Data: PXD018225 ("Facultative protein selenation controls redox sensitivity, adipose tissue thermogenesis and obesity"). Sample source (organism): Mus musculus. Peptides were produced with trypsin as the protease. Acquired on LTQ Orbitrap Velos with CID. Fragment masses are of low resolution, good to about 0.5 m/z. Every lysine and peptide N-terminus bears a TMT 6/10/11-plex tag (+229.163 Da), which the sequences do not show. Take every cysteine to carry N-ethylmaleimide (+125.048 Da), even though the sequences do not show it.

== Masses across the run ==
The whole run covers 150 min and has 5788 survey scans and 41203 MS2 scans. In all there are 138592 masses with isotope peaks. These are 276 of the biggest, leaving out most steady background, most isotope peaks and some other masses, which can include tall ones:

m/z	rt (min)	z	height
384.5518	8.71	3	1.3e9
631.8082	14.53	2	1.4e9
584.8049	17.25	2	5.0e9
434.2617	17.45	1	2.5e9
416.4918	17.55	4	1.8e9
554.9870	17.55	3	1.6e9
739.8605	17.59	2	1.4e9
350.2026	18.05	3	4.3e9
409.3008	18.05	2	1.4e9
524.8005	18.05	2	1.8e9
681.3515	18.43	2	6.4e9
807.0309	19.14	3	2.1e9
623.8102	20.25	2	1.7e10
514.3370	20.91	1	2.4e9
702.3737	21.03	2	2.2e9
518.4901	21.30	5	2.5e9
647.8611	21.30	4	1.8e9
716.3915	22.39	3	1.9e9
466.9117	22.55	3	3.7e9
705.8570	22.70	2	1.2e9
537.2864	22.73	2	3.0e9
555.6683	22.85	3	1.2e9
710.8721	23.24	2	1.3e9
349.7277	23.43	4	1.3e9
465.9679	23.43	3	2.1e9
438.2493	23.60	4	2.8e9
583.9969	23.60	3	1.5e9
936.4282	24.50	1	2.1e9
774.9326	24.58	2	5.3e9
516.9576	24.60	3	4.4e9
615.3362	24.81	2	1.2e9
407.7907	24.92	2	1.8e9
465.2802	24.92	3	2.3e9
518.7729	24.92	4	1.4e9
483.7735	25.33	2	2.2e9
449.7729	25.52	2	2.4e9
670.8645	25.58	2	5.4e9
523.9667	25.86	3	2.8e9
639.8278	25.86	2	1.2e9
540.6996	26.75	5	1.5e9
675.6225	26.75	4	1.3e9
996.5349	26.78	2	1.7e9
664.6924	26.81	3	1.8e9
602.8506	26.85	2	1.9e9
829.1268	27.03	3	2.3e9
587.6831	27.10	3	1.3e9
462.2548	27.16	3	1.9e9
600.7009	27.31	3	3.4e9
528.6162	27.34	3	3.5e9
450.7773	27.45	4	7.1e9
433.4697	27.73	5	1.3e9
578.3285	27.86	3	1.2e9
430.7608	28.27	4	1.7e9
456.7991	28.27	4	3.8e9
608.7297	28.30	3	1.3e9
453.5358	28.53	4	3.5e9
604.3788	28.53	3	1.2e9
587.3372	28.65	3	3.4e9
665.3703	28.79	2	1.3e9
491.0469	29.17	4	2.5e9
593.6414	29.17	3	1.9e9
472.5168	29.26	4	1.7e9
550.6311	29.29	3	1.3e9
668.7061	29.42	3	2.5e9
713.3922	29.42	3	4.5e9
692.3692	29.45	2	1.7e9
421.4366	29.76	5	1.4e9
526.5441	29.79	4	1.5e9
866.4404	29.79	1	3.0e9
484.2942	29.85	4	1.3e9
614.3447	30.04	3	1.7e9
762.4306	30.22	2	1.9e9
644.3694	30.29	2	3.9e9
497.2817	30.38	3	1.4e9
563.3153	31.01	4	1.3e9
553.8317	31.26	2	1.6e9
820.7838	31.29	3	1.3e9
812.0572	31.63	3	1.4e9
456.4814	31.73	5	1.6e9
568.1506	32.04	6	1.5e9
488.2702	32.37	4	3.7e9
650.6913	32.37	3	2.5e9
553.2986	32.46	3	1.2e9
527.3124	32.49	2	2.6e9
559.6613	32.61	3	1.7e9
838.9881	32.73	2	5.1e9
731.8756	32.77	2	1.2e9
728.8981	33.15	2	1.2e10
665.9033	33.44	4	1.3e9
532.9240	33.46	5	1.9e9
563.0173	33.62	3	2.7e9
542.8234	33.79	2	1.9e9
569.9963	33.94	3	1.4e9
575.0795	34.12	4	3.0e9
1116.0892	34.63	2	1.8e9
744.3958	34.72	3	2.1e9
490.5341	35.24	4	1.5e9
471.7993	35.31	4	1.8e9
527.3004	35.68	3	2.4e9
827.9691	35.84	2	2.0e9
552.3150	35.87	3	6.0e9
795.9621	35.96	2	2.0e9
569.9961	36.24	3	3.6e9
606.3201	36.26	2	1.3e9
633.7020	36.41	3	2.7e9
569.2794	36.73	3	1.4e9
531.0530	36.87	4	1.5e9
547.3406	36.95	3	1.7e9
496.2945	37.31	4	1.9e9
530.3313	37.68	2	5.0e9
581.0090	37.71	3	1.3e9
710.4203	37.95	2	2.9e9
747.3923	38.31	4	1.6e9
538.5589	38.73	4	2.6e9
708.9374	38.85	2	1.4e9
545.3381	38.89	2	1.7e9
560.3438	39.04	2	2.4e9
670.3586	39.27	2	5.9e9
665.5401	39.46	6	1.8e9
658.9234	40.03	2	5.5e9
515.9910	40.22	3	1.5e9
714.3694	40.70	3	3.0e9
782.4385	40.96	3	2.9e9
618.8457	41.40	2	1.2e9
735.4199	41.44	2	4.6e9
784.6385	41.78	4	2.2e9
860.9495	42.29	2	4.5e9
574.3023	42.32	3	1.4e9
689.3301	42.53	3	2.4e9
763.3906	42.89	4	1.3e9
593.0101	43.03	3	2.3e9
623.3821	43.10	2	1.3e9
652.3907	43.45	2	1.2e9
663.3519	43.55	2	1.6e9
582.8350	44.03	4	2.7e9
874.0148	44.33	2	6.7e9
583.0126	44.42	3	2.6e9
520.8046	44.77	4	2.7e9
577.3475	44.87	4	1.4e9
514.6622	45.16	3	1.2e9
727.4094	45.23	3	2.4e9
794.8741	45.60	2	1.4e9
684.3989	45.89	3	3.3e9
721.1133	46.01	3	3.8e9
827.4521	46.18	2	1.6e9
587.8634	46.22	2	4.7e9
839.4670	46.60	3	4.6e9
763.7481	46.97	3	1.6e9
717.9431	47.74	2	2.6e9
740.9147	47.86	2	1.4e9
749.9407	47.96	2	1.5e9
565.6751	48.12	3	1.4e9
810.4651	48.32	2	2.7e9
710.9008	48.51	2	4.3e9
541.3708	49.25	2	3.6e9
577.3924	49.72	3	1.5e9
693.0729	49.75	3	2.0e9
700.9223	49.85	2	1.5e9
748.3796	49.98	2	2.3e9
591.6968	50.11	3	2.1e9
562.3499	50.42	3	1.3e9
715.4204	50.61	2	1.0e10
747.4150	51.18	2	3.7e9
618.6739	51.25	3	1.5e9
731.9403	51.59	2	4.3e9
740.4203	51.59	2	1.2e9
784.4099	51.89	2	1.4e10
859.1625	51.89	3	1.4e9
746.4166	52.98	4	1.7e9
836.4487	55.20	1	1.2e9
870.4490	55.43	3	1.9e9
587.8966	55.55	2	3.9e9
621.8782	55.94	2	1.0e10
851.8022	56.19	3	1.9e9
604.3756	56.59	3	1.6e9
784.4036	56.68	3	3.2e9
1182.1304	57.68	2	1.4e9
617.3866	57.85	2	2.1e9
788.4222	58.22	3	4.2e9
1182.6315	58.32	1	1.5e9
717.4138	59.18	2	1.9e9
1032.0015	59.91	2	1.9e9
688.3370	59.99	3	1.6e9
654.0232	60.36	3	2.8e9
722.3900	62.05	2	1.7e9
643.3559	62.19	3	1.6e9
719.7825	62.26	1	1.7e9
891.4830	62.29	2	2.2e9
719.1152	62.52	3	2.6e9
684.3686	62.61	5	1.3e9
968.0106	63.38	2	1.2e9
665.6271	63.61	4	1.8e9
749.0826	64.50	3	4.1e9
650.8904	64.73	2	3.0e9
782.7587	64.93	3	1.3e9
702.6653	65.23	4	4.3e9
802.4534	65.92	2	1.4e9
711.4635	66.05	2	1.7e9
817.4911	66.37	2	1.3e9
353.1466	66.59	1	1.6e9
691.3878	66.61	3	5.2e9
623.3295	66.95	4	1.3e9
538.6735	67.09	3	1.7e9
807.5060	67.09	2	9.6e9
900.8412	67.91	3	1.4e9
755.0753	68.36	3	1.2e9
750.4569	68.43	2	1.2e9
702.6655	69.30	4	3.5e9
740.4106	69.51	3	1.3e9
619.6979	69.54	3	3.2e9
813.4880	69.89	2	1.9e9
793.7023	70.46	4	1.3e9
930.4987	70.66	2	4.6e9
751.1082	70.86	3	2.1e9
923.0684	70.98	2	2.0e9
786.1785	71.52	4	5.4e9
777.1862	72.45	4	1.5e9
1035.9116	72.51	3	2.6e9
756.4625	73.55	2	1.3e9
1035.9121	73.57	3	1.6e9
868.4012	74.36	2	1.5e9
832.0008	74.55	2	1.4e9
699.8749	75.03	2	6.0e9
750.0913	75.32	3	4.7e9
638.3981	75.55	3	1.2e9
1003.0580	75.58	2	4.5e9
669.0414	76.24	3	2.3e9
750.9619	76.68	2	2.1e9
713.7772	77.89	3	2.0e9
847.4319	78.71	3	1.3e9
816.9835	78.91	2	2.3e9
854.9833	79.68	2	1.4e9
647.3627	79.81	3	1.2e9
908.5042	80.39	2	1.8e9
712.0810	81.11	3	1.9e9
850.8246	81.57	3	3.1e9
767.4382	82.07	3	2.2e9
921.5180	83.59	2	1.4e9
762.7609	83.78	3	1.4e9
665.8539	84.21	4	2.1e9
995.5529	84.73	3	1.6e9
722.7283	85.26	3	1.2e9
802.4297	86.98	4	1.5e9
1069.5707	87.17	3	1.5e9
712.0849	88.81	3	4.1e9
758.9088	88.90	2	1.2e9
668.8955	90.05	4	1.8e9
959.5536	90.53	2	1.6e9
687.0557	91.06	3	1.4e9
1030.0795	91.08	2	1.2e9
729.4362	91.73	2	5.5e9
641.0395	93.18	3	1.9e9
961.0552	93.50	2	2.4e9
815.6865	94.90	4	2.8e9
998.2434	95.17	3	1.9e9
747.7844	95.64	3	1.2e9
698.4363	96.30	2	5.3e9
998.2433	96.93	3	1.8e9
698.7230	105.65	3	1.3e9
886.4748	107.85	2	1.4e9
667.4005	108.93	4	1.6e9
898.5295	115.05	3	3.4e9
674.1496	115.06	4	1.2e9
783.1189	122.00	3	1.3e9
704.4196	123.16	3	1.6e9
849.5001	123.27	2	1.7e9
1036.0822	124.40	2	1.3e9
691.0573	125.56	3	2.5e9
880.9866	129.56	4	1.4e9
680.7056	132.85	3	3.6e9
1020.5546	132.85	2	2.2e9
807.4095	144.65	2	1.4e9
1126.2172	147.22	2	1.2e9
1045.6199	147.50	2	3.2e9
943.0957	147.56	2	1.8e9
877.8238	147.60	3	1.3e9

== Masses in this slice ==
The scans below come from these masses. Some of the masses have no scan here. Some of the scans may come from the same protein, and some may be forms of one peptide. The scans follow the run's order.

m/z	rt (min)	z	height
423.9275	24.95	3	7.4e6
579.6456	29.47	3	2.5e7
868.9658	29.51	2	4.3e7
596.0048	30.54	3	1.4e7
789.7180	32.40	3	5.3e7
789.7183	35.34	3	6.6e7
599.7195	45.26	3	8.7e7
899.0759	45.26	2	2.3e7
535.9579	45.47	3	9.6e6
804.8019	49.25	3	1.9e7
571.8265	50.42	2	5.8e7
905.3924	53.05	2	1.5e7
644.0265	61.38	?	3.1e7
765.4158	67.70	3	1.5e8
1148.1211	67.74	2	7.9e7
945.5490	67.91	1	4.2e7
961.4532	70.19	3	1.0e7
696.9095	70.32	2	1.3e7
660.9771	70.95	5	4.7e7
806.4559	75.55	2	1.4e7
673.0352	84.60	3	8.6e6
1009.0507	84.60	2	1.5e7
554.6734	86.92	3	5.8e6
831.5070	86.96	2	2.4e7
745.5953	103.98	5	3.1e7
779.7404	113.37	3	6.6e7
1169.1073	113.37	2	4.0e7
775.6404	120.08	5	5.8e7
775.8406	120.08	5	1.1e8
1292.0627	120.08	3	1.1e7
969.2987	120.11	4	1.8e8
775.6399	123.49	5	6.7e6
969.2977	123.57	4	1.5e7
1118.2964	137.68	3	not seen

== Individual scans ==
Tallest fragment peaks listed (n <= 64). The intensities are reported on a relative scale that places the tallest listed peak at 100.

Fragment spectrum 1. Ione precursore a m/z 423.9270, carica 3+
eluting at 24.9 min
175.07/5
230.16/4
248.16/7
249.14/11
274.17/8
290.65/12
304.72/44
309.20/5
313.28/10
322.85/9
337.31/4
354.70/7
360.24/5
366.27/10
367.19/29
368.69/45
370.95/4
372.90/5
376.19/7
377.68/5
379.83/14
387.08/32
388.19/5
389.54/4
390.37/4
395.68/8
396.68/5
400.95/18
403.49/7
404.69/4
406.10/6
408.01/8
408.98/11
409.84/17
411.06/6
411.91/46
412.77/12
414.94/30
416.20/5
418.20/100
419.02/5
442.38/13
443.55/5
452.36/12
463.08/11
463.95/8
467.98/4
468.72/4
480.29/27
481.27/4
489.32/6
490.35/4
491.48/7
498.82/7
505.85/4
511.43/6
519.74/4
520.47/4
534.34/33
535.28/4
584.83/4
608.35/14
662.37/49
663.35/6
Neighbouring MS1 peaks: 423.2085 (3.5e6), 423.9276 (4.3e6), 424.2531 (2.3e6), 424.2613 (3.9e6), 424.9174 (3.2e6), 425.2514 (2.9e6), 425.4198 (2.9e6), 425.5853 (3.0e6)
Fragment assignments: 175.07 -> y1 +R, 274.17 -> y2 +V, 534.34 -> y4 +FL, 662.37 -> y5 +Q, 395.68 -> y6(2+) +Q, 367.19 -> b1 +H, 480.29 -> b2 +L, 608.35 -> b3 +Q, 304.72 -> b3(2+), 368.69 -> b4(2+) +Q, 442.38 -> b5(2+) +F, 498.82 -> b6(2+) +L, 452.36 -> y7(2+) or a2, 418.20 -> precursor-H2O(3+), 481.27 -> b2 iso1, 535.28 -> y4 iso1, 663.35 -> y5 iso1
Matches:
#1 HLQQFLVR, probability 0.99

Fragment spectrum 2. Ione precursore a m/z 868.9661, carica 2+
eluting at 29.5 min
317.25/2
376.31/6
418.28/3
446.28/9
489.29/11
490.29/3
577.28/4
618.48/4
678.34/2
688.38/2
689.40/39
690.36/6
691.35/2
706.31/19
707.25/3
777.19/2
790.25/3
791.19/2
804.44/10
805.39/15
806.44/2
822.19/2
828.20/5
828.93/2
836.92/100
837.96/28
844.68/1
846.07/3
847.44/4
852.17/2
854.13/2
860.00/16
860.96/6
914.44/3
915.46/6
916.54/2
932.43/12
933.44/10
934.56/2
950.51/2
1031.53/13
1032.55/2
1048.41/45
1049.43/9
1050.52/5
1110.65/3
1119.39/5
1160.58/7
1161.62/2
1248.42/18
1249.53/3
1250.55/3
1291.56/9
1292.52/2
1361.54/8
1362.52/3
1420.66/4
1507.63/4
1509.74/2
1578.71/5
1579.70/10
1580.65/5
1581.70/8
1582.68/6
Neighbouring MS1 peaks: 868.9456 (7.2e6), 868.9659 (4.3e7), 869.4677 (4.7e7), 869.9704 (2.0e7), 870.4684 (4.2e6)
Fragment assignments: 376.31 -> y1 +K, 489.29 -> y2 +L, 618.48 -> y3 +E, 689.40 -> y4 +A, 804.44 -> y5 +D, 932.43 -> y6 +Q, 1031.53 -> y7 +V, 1160.58 -> y8 +E, 1291.56 -> y9 +M, 1420.66 -> y10 +E, 317.25 -> b1 +S, 446.28 -> b2 +E, 577.28 -> b3 +M, 706.31 -> b4 +E, 805.39 -> b5 +V, 933.44 -> b6 +Q, 1048.41 -> b7 +D, 1119.39 -> b8 +A, 1248.42 -> b9 +E, 1361.54 -> b10 +L, 914.44 -> y6-H2O, 418.28 -> a2, 860.00 -> precursor-H2O(2+), 490.29 -> y2 iso1, 690.36 -> y4 iso1, 707.25 -> b4 iso1, 806.44 -> b5 iso1, 934.56 -> b6 iso1, 1032.55 -> y7 iso1, 1049.43 -> b7 iso1, 1161.62 -> y8 iso1, 1249.53 -> b9 iso1, 1292.52 -> y9 iso1, 1362.52 -> b10 iso1
Matches:
#1 SEMEVQDAELK, probability 0.99

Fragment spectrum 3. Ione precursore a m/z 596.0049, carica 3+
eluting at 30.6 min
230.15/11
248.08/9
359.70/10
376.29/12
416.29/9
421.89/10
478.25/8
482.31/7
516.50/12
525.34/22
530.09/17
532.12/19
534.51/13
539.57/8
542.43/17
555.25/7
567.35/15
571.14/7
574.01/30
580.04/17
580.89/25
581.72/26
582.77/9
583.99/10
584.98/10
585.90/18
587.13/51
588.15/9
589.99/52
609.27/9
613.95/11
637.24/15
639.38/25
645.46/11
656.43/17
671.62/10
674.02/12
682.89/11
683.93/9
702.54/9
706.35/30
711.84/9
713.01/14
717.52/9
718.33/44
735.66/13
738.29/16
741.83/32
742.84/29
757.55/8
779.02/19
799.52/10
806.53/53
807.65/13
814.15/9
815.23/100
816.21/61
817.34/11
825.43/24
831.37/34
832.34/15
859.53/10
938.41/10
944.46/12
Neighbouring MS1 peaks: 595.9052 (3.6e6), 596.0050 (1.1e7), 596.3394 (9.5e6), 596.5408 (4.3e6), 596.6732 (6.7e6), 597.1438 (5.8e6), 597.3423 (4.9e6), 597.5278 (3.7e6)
Fragment assignments: 542.43 -> y4, 656.43 -> y5 +N, 421.89 -> y7(2+) +SV, 478.25 -> y8(2+) +L, 735.66 -> y12(2+), 532.12 -> b3 +SQS, 718.33 -> b4 +W, 831.37 -> b5 +I, 944.46 -> b6 +L, 516.50 -> b7(2+) +S, 806.53 -> b12(2+), 671.62 -> y11(2+) or b10(2+), 589.99 -> precursor-H2O(3+), 832.34 -> b5 iso1
Matches:
#1 SQSWILSVNPNRR, probability 0.99

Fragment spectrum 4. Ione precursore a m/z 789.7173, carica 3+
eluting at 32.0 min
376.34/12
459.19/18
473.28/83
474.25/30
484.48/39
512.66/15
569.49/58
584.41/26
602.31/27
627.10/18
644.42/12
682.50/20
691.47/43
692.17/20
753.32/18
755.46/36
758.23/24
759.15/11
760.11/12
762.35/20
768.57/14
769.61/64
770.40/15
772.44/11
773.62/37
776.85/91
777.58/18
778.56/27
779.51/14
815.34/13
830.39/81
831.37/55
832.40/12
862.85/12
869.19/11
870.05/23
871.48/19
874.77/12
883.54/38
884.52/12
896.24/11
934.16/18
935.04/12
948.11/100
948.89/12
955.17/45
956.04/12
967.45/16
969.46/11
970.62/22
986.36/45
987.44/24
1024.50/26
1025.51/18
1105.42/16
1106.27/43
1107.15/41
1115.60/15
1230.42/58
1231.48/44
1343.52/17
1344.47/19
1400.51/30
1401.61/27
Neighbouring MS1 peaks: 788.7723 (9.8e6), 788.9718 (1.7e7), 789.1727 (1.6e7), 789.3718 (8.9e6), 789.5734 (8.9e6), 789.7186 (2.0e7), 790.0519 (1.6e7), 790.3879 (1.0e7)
Fragment assignments: 376.34 -> y1 +K, 473.28 -> y2 +P, 602.31 -> y3 +E, 830.39 -> y4 +C, 967.45 -> y5 +H, 484.48 -> y5(2+), 1024.50 -> y6 +G, 512.66 -> y6(2+), 691.47 -> y9(2+) +EDL, 862.85 -> y12(2+) +NLD, 955.17 -> y14(2+) +GQ, 459.19 -> b2 +NN[Deamidated], 758.23 -> b5 +GQN, 871.48 -> b6 +L, 986.36 -> b7 +D, 1115.60 -> b8 +E, 1230.42 -> b9 +D, 1343.52 -> b10 +L, 1400.51 -> b11 +G, 769.61 -> b12(2+) +H, 883.54 -> b13(2+) +C, 948.11 -> b14(2+) +E, 474.25 -> y2 iso1, 759.15 -> b5 iso1, 831.37 -> y4 iso1, 987.44 -> b7 iso1, 1025.51 -> y6 iso1, 1231.48 -> b9 iso1, 1401.61 -> b11 iso1
Matches:
#1 NN[Deamidated]GQNLDEDLGHCEPK, probability 0.80
#2 N[Deamidated]NGQNLDEDLGHCEPK, probability 0.15
The site of the modification is ambiguous.

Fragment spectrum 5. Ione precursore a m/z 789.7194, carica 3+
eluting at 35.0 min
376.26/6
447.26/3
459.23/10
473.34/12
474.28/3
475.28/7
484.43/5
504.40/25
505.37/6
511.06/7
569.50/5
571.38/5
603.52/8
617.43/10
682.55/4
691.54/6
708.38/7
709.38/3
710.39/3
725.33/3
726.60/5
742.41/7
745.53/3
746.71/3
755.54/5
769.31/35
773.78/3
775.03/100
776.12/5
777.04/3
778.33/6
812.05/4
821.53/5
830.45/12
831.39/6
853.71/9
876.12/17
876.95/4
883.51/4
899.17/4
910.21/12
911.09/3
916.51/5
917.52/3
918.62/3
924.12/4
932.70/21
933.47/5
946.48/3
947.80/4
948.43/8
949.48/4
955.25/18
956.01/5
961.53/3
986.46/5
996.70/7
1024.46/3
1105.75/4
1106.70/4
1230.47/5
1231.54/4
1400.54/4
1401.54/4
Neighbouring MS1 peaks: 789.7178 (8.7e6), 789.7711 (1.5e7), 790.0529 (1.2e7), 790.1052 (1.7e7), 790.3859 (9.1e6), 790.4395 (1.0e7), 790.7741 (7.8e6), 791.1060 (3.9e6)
Fragment assignments: 376.26 -> y1 +K, 473.34 -> y2 +P, 830.45 -> y4 +CE, 1024.46 -> y6 +GH, 691.54 -> y9(2+) +EDL, 955.25 -> y14(2+), 459.23 -> b2 +NN[Deamidated], 986.46 -> b7, 1230.47 -> b9 +ED, 1400.54 -> b11 +LG, 769.31 -> b12(2+) +H, 883.51 -> b13(2+) +C, 474.28 -> y2 iso1, 831.39 -> y4 iso1, 1231.54 -> b9 iso1, 1401.54 -> b11 iso1
Matches:
#1 NN[Deamidated]GQNLDEDLGHCEPK, probability 0.85
#2 N[Deamidated]NGQNLDEDLGHCEPK, probability 0.10
The site of the modification is ambiguous.

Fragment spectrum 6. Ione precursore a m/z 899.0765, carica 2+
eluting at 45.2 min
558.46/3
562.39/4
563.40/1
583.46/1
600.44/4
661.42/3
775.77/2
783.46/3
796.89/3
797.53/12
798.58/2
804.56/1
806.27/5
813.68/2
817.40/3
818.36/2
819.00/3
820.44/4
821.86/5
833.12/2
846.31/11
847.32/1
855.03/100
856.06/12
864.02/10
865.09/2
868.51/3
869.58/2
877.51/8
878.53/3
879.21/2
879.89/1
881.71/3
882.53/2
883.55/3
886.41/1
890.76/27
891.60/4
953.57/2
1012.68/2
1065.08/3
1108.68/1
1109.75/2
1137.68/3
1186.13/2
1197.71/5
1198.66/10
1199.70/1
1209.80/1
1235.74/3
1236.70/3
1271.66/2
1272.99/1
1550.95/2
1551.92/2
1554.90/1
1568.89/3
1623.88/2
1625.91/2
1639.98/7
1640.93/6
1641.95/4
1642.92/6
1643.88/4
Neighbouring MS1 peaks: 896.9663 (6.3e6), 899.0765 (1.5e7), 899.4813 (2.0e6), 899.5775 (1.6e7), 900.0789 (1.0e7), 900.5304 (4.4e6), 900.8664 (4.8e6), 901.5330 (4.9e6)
Fragment assignments: 562.39 -> y3 +KDA, 661.42 -> y4 +V, 817.40 -> y6 +GV, 1197.71 -> y10, 600.44 -> b3 +TLR, 881.71 -> b6 +PAL, 1235.74 -> b10, 797.53 -> b11(2+) +K, 855.03 -> b12(2+) +D, 563.40 -> y3 iso1
Matches:
#1 TLRPALVGVVKDA, probability 0.98

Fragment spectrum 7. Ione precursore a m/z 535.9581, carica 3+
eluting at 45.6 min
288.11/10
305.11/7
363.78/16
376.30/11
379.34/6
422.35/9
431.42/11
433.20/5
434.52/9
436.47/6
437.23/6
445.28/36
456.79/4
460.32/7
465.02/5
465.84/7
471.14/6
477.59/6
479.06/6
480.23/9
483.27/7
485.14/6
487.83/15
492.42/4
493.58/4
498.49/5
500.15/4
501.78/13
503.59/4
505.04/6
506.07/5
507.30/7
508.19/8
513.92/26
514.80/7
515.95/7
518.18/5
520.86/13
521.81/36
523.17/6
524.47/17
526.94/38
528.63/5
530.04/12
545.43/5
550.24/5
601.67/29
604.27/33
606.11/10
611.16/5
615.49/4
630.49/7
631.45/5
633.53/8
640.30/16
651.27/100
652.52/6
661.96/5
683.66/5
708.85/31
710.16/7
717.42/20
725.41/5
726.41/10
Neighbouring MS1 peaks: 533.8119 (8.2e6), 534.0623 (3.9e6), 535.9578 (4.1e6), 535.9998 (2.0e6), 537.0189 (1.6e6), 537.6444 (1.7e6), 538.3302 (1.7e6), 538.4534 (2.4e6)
Fragment assignments: 376.30 -> y1 +K, 604.27 -> y2 +C, 717.42 -> y3 +I, 480.23 -> b2 +IH, 726.41 -> b4 +MD, 363.78 -> b4(2+), 445.28 -> b5(2+) +Y, 501.78 -> b6(2+) +I, 530.04 -> precursor-H2O(3+)
Matches:
#1 IHMDYICK, probability 0.95

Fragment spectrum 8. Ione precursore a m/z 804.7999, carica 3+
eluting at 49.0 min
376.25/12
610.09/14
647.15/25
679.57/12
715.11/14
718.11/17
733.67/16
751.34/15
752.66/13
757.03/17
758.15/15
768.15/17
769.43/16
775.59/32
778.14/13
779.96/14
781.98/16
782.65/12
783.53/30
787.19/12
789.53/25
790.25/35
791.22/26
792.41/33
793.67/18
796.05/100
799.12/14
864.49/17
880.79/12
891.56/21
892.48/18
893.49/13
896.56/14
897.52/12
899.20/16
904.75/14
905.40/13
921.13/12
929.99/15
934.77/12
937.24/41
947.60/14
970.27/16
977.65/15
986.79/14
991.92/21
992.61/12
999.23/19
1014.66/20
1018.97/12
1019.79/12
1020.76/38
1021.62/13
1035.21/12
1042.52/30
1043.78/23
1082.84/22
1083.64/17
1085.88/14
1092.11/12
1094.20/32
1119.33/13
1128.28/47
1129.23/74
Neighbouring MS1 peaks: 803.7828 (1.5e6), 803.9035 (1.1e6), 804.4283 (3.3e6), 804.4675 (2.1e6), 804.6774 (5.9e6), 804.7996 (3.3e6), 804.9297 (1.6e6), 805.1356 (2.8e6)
Fragment assignments: none made
Matches: unidentified

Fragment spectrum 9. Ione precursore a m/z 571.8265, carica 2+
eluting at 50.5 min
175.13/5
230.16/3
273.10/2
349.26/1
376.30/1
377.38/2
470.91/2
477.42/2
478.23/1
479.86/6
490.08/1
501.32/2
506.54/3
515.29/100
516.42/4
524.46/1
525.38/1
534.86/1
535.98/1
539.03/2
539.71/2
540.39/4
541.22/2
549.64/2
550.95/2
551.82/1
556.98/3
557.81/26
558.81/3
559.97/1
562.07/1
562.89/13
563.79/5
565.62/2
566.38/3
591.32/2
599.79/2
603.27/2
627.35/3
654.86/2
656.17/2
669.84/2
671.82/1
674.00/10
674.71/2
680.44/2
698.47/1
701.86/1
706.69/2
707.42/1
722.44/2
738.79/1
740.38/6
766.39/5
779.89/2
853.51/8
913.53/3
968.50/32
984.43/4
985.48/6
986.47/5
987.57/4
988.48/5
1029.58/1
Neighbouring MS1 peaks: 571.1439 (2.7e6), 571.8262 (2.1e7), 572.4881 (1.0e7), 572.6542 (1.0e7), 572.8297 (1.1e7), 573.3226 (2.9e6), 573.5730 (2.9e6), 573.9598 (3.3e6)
Fragment assignments: 175.13 -> y1 +R, 766.39 -> y6, 540.39 -> b2 +FY, 627.35 -> b3 +S, 740.38 -> b4 +L, 853.51 -> b5 +L, 968.50 -> b6 +D, 273.10 -> y2-NH3, 562.89 -> precursor-H2O(2+), 541.22 -> b2 iso1
Matches:
#1 FYSLLDR, probability 0.99

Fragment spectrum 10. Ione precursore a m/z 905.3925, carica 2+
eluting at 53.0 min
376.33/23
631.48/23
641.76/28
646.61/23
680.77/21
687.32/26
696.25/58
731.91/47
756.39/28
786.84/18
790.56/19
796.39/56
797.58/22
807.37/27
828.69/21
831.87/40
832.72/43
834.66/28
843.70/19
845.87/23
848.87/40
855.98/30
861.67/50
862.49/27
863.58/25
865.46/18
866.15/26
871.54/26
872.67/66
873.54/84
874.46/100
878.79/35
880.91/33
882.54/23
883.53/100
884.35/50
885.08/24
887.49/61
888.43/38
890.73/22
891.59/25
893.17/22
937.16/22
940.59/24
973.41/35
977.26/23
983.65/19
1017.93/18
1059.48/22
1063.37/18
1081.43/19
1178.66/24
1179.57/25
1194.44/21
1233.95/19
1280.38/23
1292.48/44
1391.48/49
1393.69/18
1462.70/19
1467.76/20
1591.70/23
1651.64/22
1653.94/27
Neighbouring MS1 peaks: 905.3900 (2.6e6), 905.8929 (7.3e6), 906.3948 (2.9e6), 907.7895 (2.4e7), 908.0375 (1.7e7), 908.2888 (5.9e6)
Fragment assignments: 1292.48 -> b8, 1391.48 -> b9 +V, 1462.70 -> b10 +A, 1591.70 -> b11 +E, 1059.48 -> y10-NH3
Matches:
#1 FECGEDEQVAEAE, probability 0.90

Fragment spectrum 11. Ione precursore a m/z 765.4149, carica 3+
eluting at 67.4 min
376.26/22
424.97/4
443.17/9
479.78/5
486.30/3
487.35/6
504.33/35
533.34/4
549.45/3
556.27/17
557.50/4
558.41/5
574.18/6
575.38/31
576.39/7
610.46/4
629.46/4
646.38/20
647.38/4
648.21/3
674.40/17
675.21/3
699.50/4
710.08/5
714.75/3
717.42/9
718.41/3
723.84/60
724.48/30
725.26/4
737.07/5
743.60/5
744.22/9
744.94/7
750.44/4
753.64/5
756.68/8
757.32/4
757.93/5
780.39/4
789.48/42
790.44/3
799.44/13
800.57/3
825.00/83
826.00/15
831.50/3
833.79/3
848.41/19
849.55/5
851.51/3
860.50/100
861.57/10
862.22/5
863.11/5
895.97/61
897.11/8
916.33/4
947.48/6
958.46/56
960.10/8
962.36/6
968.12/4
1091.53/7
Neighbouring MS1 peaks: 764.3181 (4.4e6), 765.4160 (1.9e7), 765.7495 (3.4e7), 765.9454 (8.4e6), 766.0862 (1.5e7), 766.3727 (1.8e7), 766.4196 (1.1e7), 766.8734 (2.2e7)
Fragment assignments: 376.26 -> y1 +K, 504.33 -> y2 +Q, 575.38 -> y3 +A, 646.38 -> y4 +A, 717.42 -> y5 +A, 848.41 -> y6 +M, 947.48 -> y7 +V, 799.44 -> b5, 1091.53 -> b7 +YE, 674.40 -> b9(2+) +QQ, 723.84 -> b10(2+) +V, 789.48 -> b11(2+) +M, 825.00 -> b12(2+) +A, 860.50 -> b13(2+) +A, 895.97 -> b14(2+) +A, 486.30 -> y2-H2O, 576.39 -> y3 iso1, 647.38 -> y4 iso1, 718.41 -> y5 iso1, 800.57 -> b5 iso1, 849.55 -> y6 iso1
Matches:
#1 QNLDVYEQQVMAAAQK, probability 0.99

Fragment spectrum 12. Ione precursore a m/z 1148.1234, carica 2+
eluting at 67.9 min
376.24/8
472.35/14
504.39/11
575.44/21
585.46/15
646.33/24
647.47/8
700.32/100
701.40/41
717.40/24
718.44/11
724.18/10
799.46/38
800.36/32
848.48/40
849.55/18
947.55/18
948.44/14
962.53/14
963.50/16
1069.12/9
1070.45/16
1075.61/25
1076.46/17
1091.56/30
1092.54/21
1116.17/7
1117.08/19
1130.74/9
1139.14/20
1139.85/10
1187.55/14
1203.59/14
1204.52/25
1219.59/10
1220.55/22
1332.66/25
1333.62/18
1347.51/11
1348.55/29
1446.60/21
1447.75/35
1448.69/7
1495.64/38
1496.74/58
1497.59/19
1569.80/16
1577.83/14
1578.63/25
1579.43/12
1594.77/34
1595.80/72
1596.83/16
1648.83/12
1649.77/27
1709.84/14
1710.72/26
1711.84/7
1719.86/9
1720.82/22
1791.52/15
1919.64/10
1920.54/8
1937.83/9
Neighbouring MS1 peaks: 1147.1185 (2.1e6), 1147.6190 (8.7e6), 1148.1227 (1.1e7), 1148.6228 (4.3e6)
Fragment assignments: 376.24 -> y1 +K, 504.39 -> y2 +Q, 575.44 -> y3 +A, 646.33 -> y4 +A, 717.40 -> y5 +A, 848.48 -> y6 +M, 947.55 -> y7 +V, 1075.61 -> y8 +Q, 1203.59 -> y9 +Q, 1332.66 -> y10 +E, 1495.64 -> y11 +Y, 1594.77 -> y12 +V, 1709.84 -> y13 +D, 472.35 -> b2 +QN, 585.46 -> b3 +L, 700.32 -> b4 +D, 799.46 -> b5 +V, 962.53 -> b6 +Y, 1091.56 -> b7 +E, 1219.59 -> b8 +Q, 1347.51 -> b9 +Q, 1446.60 -> b10 +V, 1577.83 -> b11 +M, 1648.83 -> b12 +A, 1719.86 -> b13 +A, 647.47 -> y4 iso1, 701.40 -> b4 iso1, 718.44 -> y5 iso1, 849.55 -> y6 iso1, 1076.46 -> y8 iso1, 1092.54 -> b7 iso1, 1333.62 -> y10 iso1
Matches:
#1 QNLDVYEQQVMAAAQK with an M+1 precursor, probability 0.95

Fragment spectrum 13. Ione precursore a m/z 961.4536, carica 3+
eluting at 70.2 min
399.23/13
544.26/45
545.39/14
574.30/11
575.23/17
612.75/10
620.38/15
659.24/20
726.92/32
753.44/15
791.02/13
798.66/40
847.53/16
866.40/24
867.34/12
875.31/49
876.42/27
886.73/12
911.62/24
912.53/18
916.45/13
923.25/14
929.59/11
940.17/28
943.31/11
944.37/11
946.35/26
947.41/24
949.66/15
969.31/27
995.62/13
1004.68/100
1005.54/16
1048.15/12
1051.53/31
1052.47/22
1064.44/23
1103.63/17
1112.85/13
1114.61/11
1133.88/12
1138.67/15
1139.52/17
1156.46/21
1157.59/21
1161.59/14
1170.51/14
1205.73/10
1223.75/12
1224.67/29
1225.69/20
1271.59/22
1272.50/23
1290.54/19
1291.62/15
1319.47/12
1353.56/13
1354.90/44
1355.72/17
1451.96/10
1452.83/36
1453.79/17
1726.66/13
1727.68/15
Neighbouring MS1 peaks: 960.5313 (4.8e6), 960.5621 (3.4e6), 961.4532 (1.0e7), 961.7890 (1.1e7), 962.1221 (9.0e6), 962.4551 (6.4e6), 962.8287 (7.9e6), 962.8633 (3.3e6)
Fragment assignments: 544.26 -> y5, 659.24 -> y6 +D, 875.31 -> y8 +SE, 946.35 -> y9 +A, 1156.46 -> y11 +PL, 1271.59 -> y12 +D, 916.45 -> y18(2+), 753.44 -> b5, 866.40 -> b6 +L, 1051.53 -> b9 +GGA, 1138.67 -> b10 +S, 1353.56 -> b13 +SGA, 1004.68 -> b19(2+), 1048.15 -> b20(2+) +S, 1170.51 -> b22(2+) +ED, 1354.90 -> b26(2+), 1139.52 -> y11-NH3, 995.62 -> b19-H2O(2+), 1103.63 -> b21-H2O(2+), 1726.66 -> b16 or y17-H2O, 545.39 -> y5 iso1, 867.34 -> b6 iso1, 876.42 -> y8 iso1, 1052.47 -> b9 iso1
Matches:
#1 SFTGMLGGASSGAEEDPLASEDPSNAR, probability 0.99

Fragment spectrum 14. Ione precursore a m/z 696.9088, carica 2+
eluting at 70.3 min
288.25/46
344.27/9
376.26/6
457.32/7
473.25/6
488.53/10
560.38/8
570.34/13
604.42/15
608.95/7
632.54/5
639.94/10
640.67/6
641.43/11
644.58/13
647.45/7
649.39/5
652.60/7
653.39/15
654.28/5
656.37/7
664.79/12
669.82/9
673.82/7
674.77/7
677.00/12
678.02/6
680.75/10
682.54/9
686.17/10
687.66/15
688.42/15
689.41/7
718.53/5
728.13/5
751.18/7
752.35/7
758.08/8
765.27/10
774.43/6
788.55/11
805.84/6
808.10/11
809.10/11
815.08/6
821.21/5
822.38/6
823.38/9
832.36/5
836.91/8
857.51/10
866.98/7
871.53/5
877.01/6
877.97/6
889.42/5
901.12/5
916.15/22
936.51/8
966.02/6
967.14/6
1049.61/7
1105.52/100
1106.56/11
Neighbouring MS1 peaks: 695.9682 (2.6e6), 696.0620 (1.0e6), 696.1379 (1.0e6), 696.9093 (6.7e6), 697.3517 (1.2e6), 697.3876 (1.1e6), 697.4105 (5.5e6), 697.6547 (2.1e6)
Fragment assignments: 288.25 -> y2 +LR, 823.38 -> y7, 936.51 -> y8 +I, 1049.61 -> y9 +L, 344.27 -> b1 +N, 457.32 -> b2 +L, 570.34 -> b3 +I, 641.43 -> b4 +A, 788.55 -> b5 +F, 889.42 -> b6 +T, 1105.52 -> b8 +TD, 871.53 -> b6-H2O, 1106.56 -> b8 iso1
Matches:
#1 NLIAFTTDLR, probability 0.99

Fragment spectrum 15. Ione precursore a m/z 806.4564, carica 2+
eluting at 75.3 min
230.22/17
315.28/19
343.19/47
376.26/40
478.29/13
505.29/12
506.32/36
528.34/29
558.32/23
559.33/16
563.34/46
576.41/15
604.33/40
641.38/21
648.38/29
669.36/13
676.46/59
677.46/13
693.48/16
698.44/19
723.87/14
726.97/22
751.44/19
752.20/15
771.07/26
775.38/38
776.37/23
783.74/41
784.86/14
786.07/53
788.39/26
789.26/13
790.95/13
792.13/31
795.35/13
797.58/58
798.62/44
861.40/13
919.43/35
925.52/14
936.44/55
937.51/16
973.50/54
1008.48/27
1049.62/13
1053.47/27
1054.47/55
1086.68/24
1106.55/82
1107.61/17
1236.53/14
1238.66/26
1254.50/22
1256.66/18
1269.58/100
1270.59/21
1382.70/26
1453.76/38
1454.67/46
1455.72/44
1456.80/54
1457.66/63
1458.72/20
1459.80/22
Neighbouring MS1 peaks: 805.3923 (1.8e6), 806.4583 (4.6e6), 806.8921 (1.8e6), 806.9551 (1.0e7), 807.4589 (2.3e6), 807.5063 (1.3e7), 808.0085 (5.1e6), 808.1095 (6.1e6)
Fragment assignments: 376.26 -> y1 +K, 604.33 -> y2 +C, 751.44 -> y3 +F, 936.44 -> y5 +QG, 1049.62 -> y6 +I, 1106.55 -> y7 +G, 1269.58 -> y8 +Y, 343.19 -> b1 +L, 506.32 -> b2 +Y, 563.34 -> b3 +G, 676.46 -> b4 +I, 861.40 -> b6 +QG, 1008.48 -> b7 +F, 1236.53 -> b8 +C, 315.28 -> a1, 478.29 -> a2, 648.38 -> a4, 797.58 -> precursor-H2O(2+), 677.46 -> b4 iso1, 937.51 -> y5 iso1, 1107.61 -> y7 iso1, 1270.59 -> y8 iso1
Matches:
#1 LYGIQGFCK, probability 0.99

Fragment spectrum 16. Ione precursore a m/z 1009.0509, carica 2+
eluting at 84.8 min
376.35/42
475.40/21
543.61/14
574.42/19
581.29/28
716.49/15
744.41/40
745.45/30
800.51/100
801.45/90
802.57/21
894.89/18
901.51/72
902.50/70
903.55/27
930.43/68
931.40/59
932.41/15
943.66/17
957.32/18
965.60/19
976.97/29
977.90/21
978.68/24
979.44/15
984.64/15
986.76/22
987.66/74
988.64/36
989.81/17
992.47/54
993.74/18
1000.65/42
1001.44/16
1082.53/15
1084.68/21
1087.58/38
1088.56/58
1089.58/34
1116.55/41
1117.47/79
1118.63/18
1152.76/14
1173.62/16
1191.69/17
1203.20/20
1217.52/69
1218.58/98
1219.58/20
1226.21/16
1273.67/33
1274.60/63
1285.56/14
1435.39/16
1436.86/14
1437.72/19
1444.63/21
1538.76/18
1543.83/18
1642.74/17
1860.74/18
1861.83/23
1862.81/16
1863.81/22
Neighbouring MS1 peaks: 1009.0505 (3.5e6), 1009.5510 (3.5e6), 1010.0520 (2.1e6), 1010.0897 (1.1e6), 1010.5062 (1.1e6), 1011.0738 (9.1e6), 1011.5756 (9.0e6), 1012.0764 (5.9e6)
Fragment assignments: 376.35 -> y1 +K, 475.40 -> y2 +V, 574.42 -> y3 +V, 800.51 -> y5 +PE, 901.51 -> y6 +T, 1087.58 -> y7 +W, 1273.67 -> y8 +W, 1436.86 -> y9 +Y, 581.29 -> b3 +SYT, 744.41 -> b4 +Y, 930.43 -> b5 +W, 1116.55 -> b6 +W, 1217.52 -> b7 +T
Matches:
#1 SYTYWWTPEVVK, probability 0.99

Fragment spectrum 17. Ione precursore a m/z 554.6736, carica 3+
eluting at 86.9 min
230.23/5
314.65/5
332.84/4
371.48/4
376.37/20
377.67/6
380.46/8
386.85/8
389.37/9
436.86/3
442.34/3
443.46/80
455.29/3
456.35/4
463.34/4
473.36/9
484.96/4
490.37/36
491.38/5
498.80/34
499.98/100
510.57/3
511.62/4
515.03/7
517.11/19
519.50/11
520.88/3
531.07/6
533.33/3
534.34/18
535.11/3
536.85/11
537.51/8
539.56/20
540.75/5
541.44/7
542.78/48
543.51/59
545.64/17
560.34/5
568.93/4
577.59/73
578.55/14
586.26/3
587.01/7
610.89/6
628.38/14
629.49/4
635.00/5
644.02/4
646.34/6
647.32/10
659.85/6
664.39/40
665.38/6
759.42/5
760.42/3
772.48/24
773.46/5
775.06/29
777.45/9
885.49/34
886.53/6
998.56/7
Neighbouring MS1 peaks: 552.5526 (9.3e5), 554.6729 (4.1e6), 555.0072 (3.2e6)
Fragment assignments: 376.37 -> y1 +K, 490.37 -> y2 +N, 664.39 -> y4 +SS, 777.45 -> y5 +L, 389.37 -> y5(2+), 772.48 -> b5, 386.85 -> b5(2+), 885.49 -> b6 +I, 443.46 -> b6(2+), 998.56 -> b7 +L, 499.98 -> b7(2+), 543.51 -> b8(2+) +S, 587.01 -> b9(2+) +S, 644.02 -> b10(2+) +N, 473.36 -> y2-NH3, 560.34 -> y3-NH3, 647.32 -> y4-NH3, 534.34 -> b8-H2O(2+), 491.38 -> y2 iso1, 665.38 -> y4 iso1, 773.46 -> b5 iso1, 886.53 -> b6 iso1
Matches:
#1 AALTWILSSNK, probability 0.99

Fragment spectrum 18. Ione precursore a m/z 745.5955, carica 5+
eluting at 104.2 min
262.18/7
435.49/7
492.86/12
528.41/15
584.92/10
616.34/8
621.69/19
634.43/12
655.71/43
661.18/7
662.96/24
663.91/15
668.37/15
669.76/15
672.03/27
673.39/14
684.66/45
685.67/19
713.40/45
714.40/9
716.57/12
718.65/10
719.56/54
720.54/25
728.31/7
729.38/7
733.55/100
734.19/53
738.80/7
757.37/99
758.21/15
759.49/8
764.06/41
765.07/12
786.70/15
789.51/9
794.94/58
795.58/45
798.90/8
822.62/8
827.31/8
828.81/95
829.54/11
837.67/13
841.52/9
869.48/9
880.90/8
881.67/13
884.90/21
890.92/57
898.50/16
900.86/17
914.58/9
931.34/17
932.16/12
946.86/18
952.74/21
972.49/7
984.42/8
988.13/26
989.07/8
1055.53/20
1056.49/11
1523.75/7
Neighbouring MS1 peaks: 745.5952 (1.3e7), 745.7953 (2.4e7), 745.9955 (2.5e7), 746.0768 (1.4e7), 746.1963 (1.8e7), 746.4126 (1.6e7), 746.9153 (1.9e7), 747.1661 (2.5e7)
Fragment assignments: none made
Matches: no confident match

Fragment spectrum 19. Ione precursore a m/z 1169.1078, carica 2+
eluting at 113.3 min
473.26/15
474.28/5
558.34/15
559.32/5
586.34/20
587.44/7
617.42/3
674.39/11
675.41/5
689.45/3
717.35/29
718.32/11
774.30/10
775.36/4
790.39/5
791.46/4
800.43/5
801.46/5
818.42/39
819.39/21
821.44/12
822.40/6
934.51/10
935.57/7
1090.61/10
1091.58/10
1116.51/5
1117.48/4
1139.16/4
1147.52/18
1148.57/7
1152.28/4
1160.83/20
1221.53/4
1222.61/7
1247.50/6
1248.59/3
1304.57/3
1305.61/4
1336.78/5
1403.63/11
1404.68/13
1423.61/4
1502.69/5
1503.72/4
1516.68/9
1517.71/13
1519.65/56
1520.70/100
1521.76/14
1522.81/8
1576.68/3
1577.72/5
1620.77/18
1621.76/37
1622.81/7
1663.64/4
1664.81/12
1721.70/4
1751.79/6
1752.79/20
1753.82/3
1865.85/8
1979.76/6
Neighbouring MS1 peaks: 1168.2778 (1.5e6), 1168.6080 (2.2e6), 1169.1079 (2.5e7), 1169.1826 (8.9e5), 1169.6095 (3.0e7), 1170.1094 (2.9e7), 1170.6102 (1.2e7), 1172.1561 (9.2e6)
Fragment assignments: 617.42 -> y5, 674.39 -> y6 +G, 821.44 -> y7 +F, 934.51 -> y8 +I, 1090.61 -> y10 +GV, 1221.53 -> y11 +M, 1519.65 -> y14 +PSN, 1620.77 -> y15 +T, 1751.79 -> y16 +M, 473.26 -> b2 +EN, 586.34 -> b3 +L, 717.35 -> b4 +M, 818.42 -> b5 +T, 1116.51 -> b8 +PSN, 1247.50 -> b9 +M, 1304.57 -> b10 +G, 1403.63 -> b11 +V, 1516.68 -> b12 +I, 1404.68 -> y13-H2O, 1502.69 -> y14-NH3, 800.43 -> b5-H2O, 801.46 -> b5-NH3, 558.34 -> a3, 689.45 -> a4, 790.39 -> a5, 474.28 -> b2 iso1, 587.44 -> b3 iso1, 675.41 -> y6 iso1, 718.32 -> b4 iso1, 819.39 -> b5 iso1, 822.40 -> y7 iso1, 935.57 -> y8 iso1, 1117.48 -> b8 iso1, 1248.59 -> b9 iso1, 1503.72 -> y14-NH3 iso1
Matches:
#1 ENLMTPSNMGVIFGPTLMR, probability 0.99

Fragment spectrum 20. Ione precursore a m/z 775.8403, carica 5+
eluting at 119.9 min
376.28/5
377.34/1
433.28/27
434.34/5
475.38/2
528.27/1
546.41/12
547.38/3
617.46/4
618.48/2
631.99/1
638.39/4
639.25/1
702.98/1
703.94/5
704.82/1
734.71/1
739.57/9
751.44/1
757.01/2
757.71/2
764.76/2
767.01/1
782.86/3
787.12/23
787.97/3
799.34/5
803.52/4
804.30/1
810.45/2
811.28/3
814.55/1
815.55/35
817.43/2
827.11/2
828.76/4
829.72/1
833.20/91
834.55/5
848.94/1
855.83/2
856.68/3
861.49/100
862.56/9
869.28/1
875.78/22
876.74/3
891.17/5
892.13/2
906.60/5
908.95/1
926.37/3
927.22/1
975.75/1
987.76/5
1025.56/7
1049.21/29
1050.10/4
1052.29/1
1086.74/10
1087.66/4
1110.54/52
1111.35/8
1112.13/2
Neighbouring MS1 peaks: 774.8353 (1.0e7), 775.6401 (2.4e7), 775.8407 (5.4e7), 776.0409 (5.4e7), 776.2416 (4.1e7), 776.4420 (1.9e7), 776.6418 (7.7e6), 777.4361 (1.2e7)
Fragment assignments: 376.28 -> y1 +K, 433.28 -> y2 +G, 546.41 -> y3 +I, 617.46 -> y4 +A, 1086.74 -> y16(2+), 861.49 -> y21(3+), 547.38 -> b3 +GFL, 739.57 -> b12(2+), 1049.21 -> b26(3+), 1110.54 -> b28(3+) +LA, 817.43 -> b6-H2O, 377.34 -> y1 iso1, 618.48 -> y4 iso1
Matches:
#1 GFLNSSELSELAAGPDREGSLKDQLALAIGK with an M+1 precursor, probability 0.98

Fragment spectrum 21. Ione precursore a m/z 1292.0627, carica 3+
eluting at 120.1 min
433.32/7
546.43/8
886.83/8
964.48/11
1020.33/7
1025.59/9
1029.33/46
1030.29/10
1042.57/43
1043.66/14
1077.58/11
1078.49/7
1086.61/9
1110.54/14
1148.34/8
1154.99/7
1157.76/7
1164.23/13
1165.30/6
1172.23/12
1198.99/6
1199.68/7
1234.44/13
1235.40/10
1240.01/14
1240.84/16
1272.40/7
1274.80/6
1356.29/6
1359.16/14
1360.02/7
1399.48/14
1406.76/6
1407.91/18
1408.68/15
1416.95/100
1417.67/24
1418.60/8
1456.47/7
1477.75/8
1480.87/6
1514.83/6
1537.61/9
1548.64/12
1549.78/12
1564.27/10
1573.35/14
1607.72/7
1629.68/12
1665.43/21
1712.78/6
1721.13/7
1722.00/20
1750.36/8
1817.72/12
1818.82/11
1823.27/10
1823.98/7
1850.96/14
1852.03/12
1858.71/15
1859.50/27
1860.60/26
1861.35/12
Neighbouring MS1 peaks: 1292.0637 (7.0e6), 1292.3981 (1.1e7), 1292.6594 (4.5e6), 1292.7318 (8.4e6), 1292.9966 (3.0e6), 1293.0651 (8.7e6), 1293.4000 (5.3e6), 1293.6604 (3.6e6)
Fragment assignments: 433.32 -> y2 +GK, 546.43 -> y3 +I, 1042.57 -> y8, 1157.76 -> y9 +D, 1514.83 -> y10 +K, 1029.33 -> y15(2+), 1199.68 -> y19(2+), 1234.44 -> y20(2+) +A, 1399.48 -> y23(2+) +SEL, 1607.72 -> y27(2+), 964.48 -> b7, 1406.76 -> b11, 1477.75 -> b12 +A, 1548.64 -> b13 +A, 1817.72 -> b16 +GPD, 1359.16 -> b22(2+), 1416.95 -> b23(2+) +D, 1480.87 -> b24(2+) +Q, 1537.61 -> b25(2+) +L, 1629.68 -> b27(2+) +AL, 1750.36 -> b30(2+) +AIG, 1077.58 -> b8 or y16-H2O(2+), 1086.61 -> y16(2+) or b27(3+), 1043.66 -> y8 iso1, 1549.78 -> b13 iso1, 1818.82 -> b16 iso1
Matches:
#1 GFLNSSELSELAAGPDREGSLKDQLALAIGK, probability 0.99

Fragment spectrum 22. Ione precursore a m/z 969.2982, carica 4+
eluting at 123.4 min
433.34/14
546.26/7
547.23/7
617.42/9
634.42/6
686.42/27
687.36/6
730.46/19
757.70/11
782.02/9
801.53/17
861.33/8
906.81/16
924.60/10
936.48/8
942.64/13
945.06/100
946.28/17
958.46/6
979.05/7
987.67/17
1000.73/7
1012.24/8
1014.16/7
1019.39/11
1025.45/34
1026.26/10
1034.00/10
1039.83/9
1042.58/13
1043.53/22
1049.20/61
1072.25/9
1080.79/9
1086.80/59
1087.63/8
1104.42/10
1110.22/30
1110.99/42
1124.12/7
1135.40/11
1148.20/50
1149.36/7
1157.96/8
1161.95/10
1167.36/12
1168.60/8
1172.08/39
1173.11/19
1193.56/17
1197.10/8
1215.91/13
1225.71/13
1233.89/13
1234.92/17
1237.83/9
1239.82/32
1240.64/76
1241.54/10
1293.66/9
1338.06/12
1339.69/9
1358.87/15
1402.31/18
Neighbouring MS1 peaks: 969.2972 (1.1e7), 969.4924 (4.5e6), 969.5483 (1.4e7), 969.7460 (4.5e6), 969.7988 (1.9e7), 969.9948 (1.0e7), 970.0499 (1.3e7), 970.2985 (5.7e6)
The same neutral mass as scan 21, at another charge, but 3 min later. The peaks in common include that scan's y2, y3, y8 and y20(2+).
Fragment assignments: 433.34 -> y2 +GK, 546.26 -> y3 +I, 617.42 -> y4 +A, 730.46 -> y5 +L, 801.53 -> y6 +A, 1042.58 -> y8 +QL, 1086.80 -> y16(2+), 1135.40 -> y17(2+) +P, 1234.92 -> y20(2+) +AAG, 861.33 -> y21(3+) +L, 1014.16 -> y25(3+), 1293.66 -> b10, 1080.79 -> b19(2+), 1124.12 -> b20(2+) +S, 906.81 -> b22(3+) +LK, 945.06 -> b23(3+) +D, 1025.45 -> b25(3+) +QL, 1049.20 -> b26(3+) +A, 1148.20 -> b29(3+) +LAI, 936.48 -> a7, 987.67 -> b17(2+) or b24(3+), 1110.22 -> y28(3+) or b28(3+), 1172.08 -> b21-H2O(2+) or b21-NH3(2+)
Matches:
#1 GFLNSSELSELAAGPDREGSLKDQLALAIGK, probability 0.99

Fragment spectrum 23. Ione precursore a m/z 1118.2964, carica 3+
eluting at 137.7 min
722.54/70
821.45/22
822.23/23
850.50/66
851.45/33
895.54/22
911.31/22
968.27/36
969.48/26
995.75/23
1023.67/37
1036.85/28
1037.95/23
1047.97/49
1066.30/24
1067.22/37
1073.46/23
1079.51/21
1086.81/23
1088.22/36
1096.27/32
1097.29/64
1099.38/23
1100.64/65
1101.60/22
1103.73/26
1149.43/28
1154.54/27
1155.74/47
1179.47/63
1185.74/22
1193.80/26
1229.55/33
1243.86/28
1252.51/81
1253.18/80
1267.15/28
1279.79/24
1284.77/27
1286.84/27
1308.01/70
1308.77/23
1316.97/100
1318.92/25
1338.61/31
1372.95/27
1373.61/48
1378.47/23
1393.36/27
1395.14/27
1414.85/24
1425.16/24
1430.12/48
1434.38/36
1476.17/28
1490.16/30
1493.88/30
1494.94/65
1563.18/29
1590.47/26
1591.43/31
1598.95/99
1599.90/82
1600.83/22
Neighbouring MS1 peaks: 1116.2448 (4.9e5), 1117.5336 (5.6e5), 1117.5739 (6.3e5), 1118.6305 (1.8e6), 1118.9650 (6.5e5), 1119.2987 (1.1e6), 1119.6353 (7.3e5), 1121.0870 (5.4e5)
Fragment assignments: 821.45 -> y5, 1154.54 -> y8 +GEF, 1023.67 -> y13(2+), 1073.46 -> y14(2+) +V, 1252.51 -> y17(2+) +PFN, 1372.95 -> y19(2+) +LQ, 1493.88 -> y21(2+) +EL, 850.50 -> b5, 1267.15 -> b17(2+), 1279.79 -> a9, 722.54 -> y4 or b4, 851.45 -> b5 iso1
Matches:
#1 HELLQPFNVLYEKEGEFVAQFK, probability 0.90

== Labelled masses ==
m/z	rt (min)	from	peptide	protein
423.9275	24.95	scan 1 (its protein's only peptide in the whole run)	HLQQFLVR	Szt2 (rests on one peptide)
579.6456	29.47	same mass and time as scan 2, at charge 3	SEMEVQDAELK	Pa2g4
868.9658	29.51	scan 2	SEMEVQDAELK	Pa2g4
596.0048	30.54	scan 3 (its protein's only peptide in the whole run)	SQSWILSVNPNRR	Tex10 (rests on one peptide)
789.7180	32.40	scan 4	NN[Deamidated]GQNLDEDLGHCEPK (site uncertain)	Grpel1
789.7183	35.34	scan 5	NN[Deamidated]GQNLDEDLGHCEPK (site uncertain)	Grpel1
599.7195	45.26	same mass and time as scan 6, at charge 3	TLRPALVGVVKDA	Grpel1
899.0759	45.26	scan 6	TLRPALVGVVKDA	Grpel1
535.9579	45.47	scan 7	IHMDYICK	Zc3hav1
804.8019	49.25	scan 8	no label	-
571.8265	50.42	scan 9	FYSLLDR	Ophn1
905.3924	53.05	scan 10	FECGEDEQVAEAE	Tsfm
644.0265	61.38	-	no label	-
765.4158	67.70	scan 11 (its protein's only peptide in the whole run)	QNLDVYEQQVMAAAQK	Btd (rests on one peptide)
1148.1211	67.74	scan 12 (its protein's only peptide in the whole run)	QNLDVYEQQVMAAAQK with an M+1 precursor	Btd (rests on one peptide)
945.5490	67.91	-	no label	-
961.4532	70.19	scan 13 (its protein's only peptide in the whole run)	SFTGMLGGASSGAEEDPLASEDPSNAR	Kif13b (rests on one peptide)
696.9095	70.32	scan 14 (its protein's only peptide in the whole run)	NLIAFTTDLR	Med16 (rests on one peptide)
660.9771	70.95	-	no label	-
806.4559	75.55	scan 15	LYGIQGFCK	Grpel1
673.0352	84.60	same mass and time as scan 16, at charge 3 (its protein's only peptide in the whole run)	SYTYWWTPEVVK	Fig4 (rests on one peptide)
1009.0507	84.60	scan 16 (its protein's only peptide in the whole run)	SYTYWWTPEVVK	Fig4 (rests on one peptide)
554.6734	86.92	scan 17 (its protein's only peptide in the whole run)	AALTWILSSNK	Lemd2 (rests on one peptide)
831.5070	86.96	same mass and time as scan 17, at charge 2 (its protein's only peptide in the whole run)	AALTWILSSNK	Lemd2 (rests on one peptide)
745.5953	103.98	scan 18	no label	-
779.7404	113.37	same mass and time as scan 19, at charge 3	ENLMTPSNMGVIFGPTLMR	Ophn1
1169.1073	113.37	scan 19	ENLMTPSNMGVIFGPTLMR	Ophn1
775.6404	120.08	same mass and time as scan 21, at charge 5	GFLNSSELSELAAGPDREGSLKDQLALAIGK	Tsfm
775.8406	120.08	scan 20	GFLNSSELSELAAGPDREGSLKDQLALAIGK with an M+1 precursor	Tsfm
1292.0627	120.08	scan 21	GFLNSSELSELAAGPDREGSLKDQLALAIGK	Tsfm
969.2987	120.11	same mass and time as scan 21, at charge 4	GFLNSSELSELAAGPDREGSLKDQLALAIGK	Tsfm
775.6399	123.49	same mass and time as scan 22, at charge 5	GFLNSSELSELAAGPDREGSLKDQLALAIGK	Tsfm
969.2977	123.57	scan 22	GFLNSSELSELAAGPDREGSLKDQLALAIGK	Tsfm
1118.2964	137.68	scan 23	HELLQPFNVLYEKEGEFVAQFK	Pa2g4

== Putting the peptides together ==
- Scans 2 and 23: 2 peptides of Proliferation-associated protein 2G4 (Pa2g4, P50580). These scans cover residues 299-320 and 345-355 of its 394 residues.
- Scans 4, 5, 6 and 15: 3 peptides of GrpE protein homolog 1, mitochondrial (Grpel1, Q99LP6). These scans cover residues 35-50, 101-109 and 205-217 of its 217 residues.
- Scans 9 and 19: 2 peptides of Oligophrenin-1 (Ophn1, Q99J31). These scans cover residues 141-147 and 516-534 of its 802 residues.
- Scans 10, 20, 21 and 22: 2 peptides of Elongation factor Ts, mitochondrial (Tsfm, Q9CZR8). These scans cover residues 161-191 and 312-324 of its 324 residues.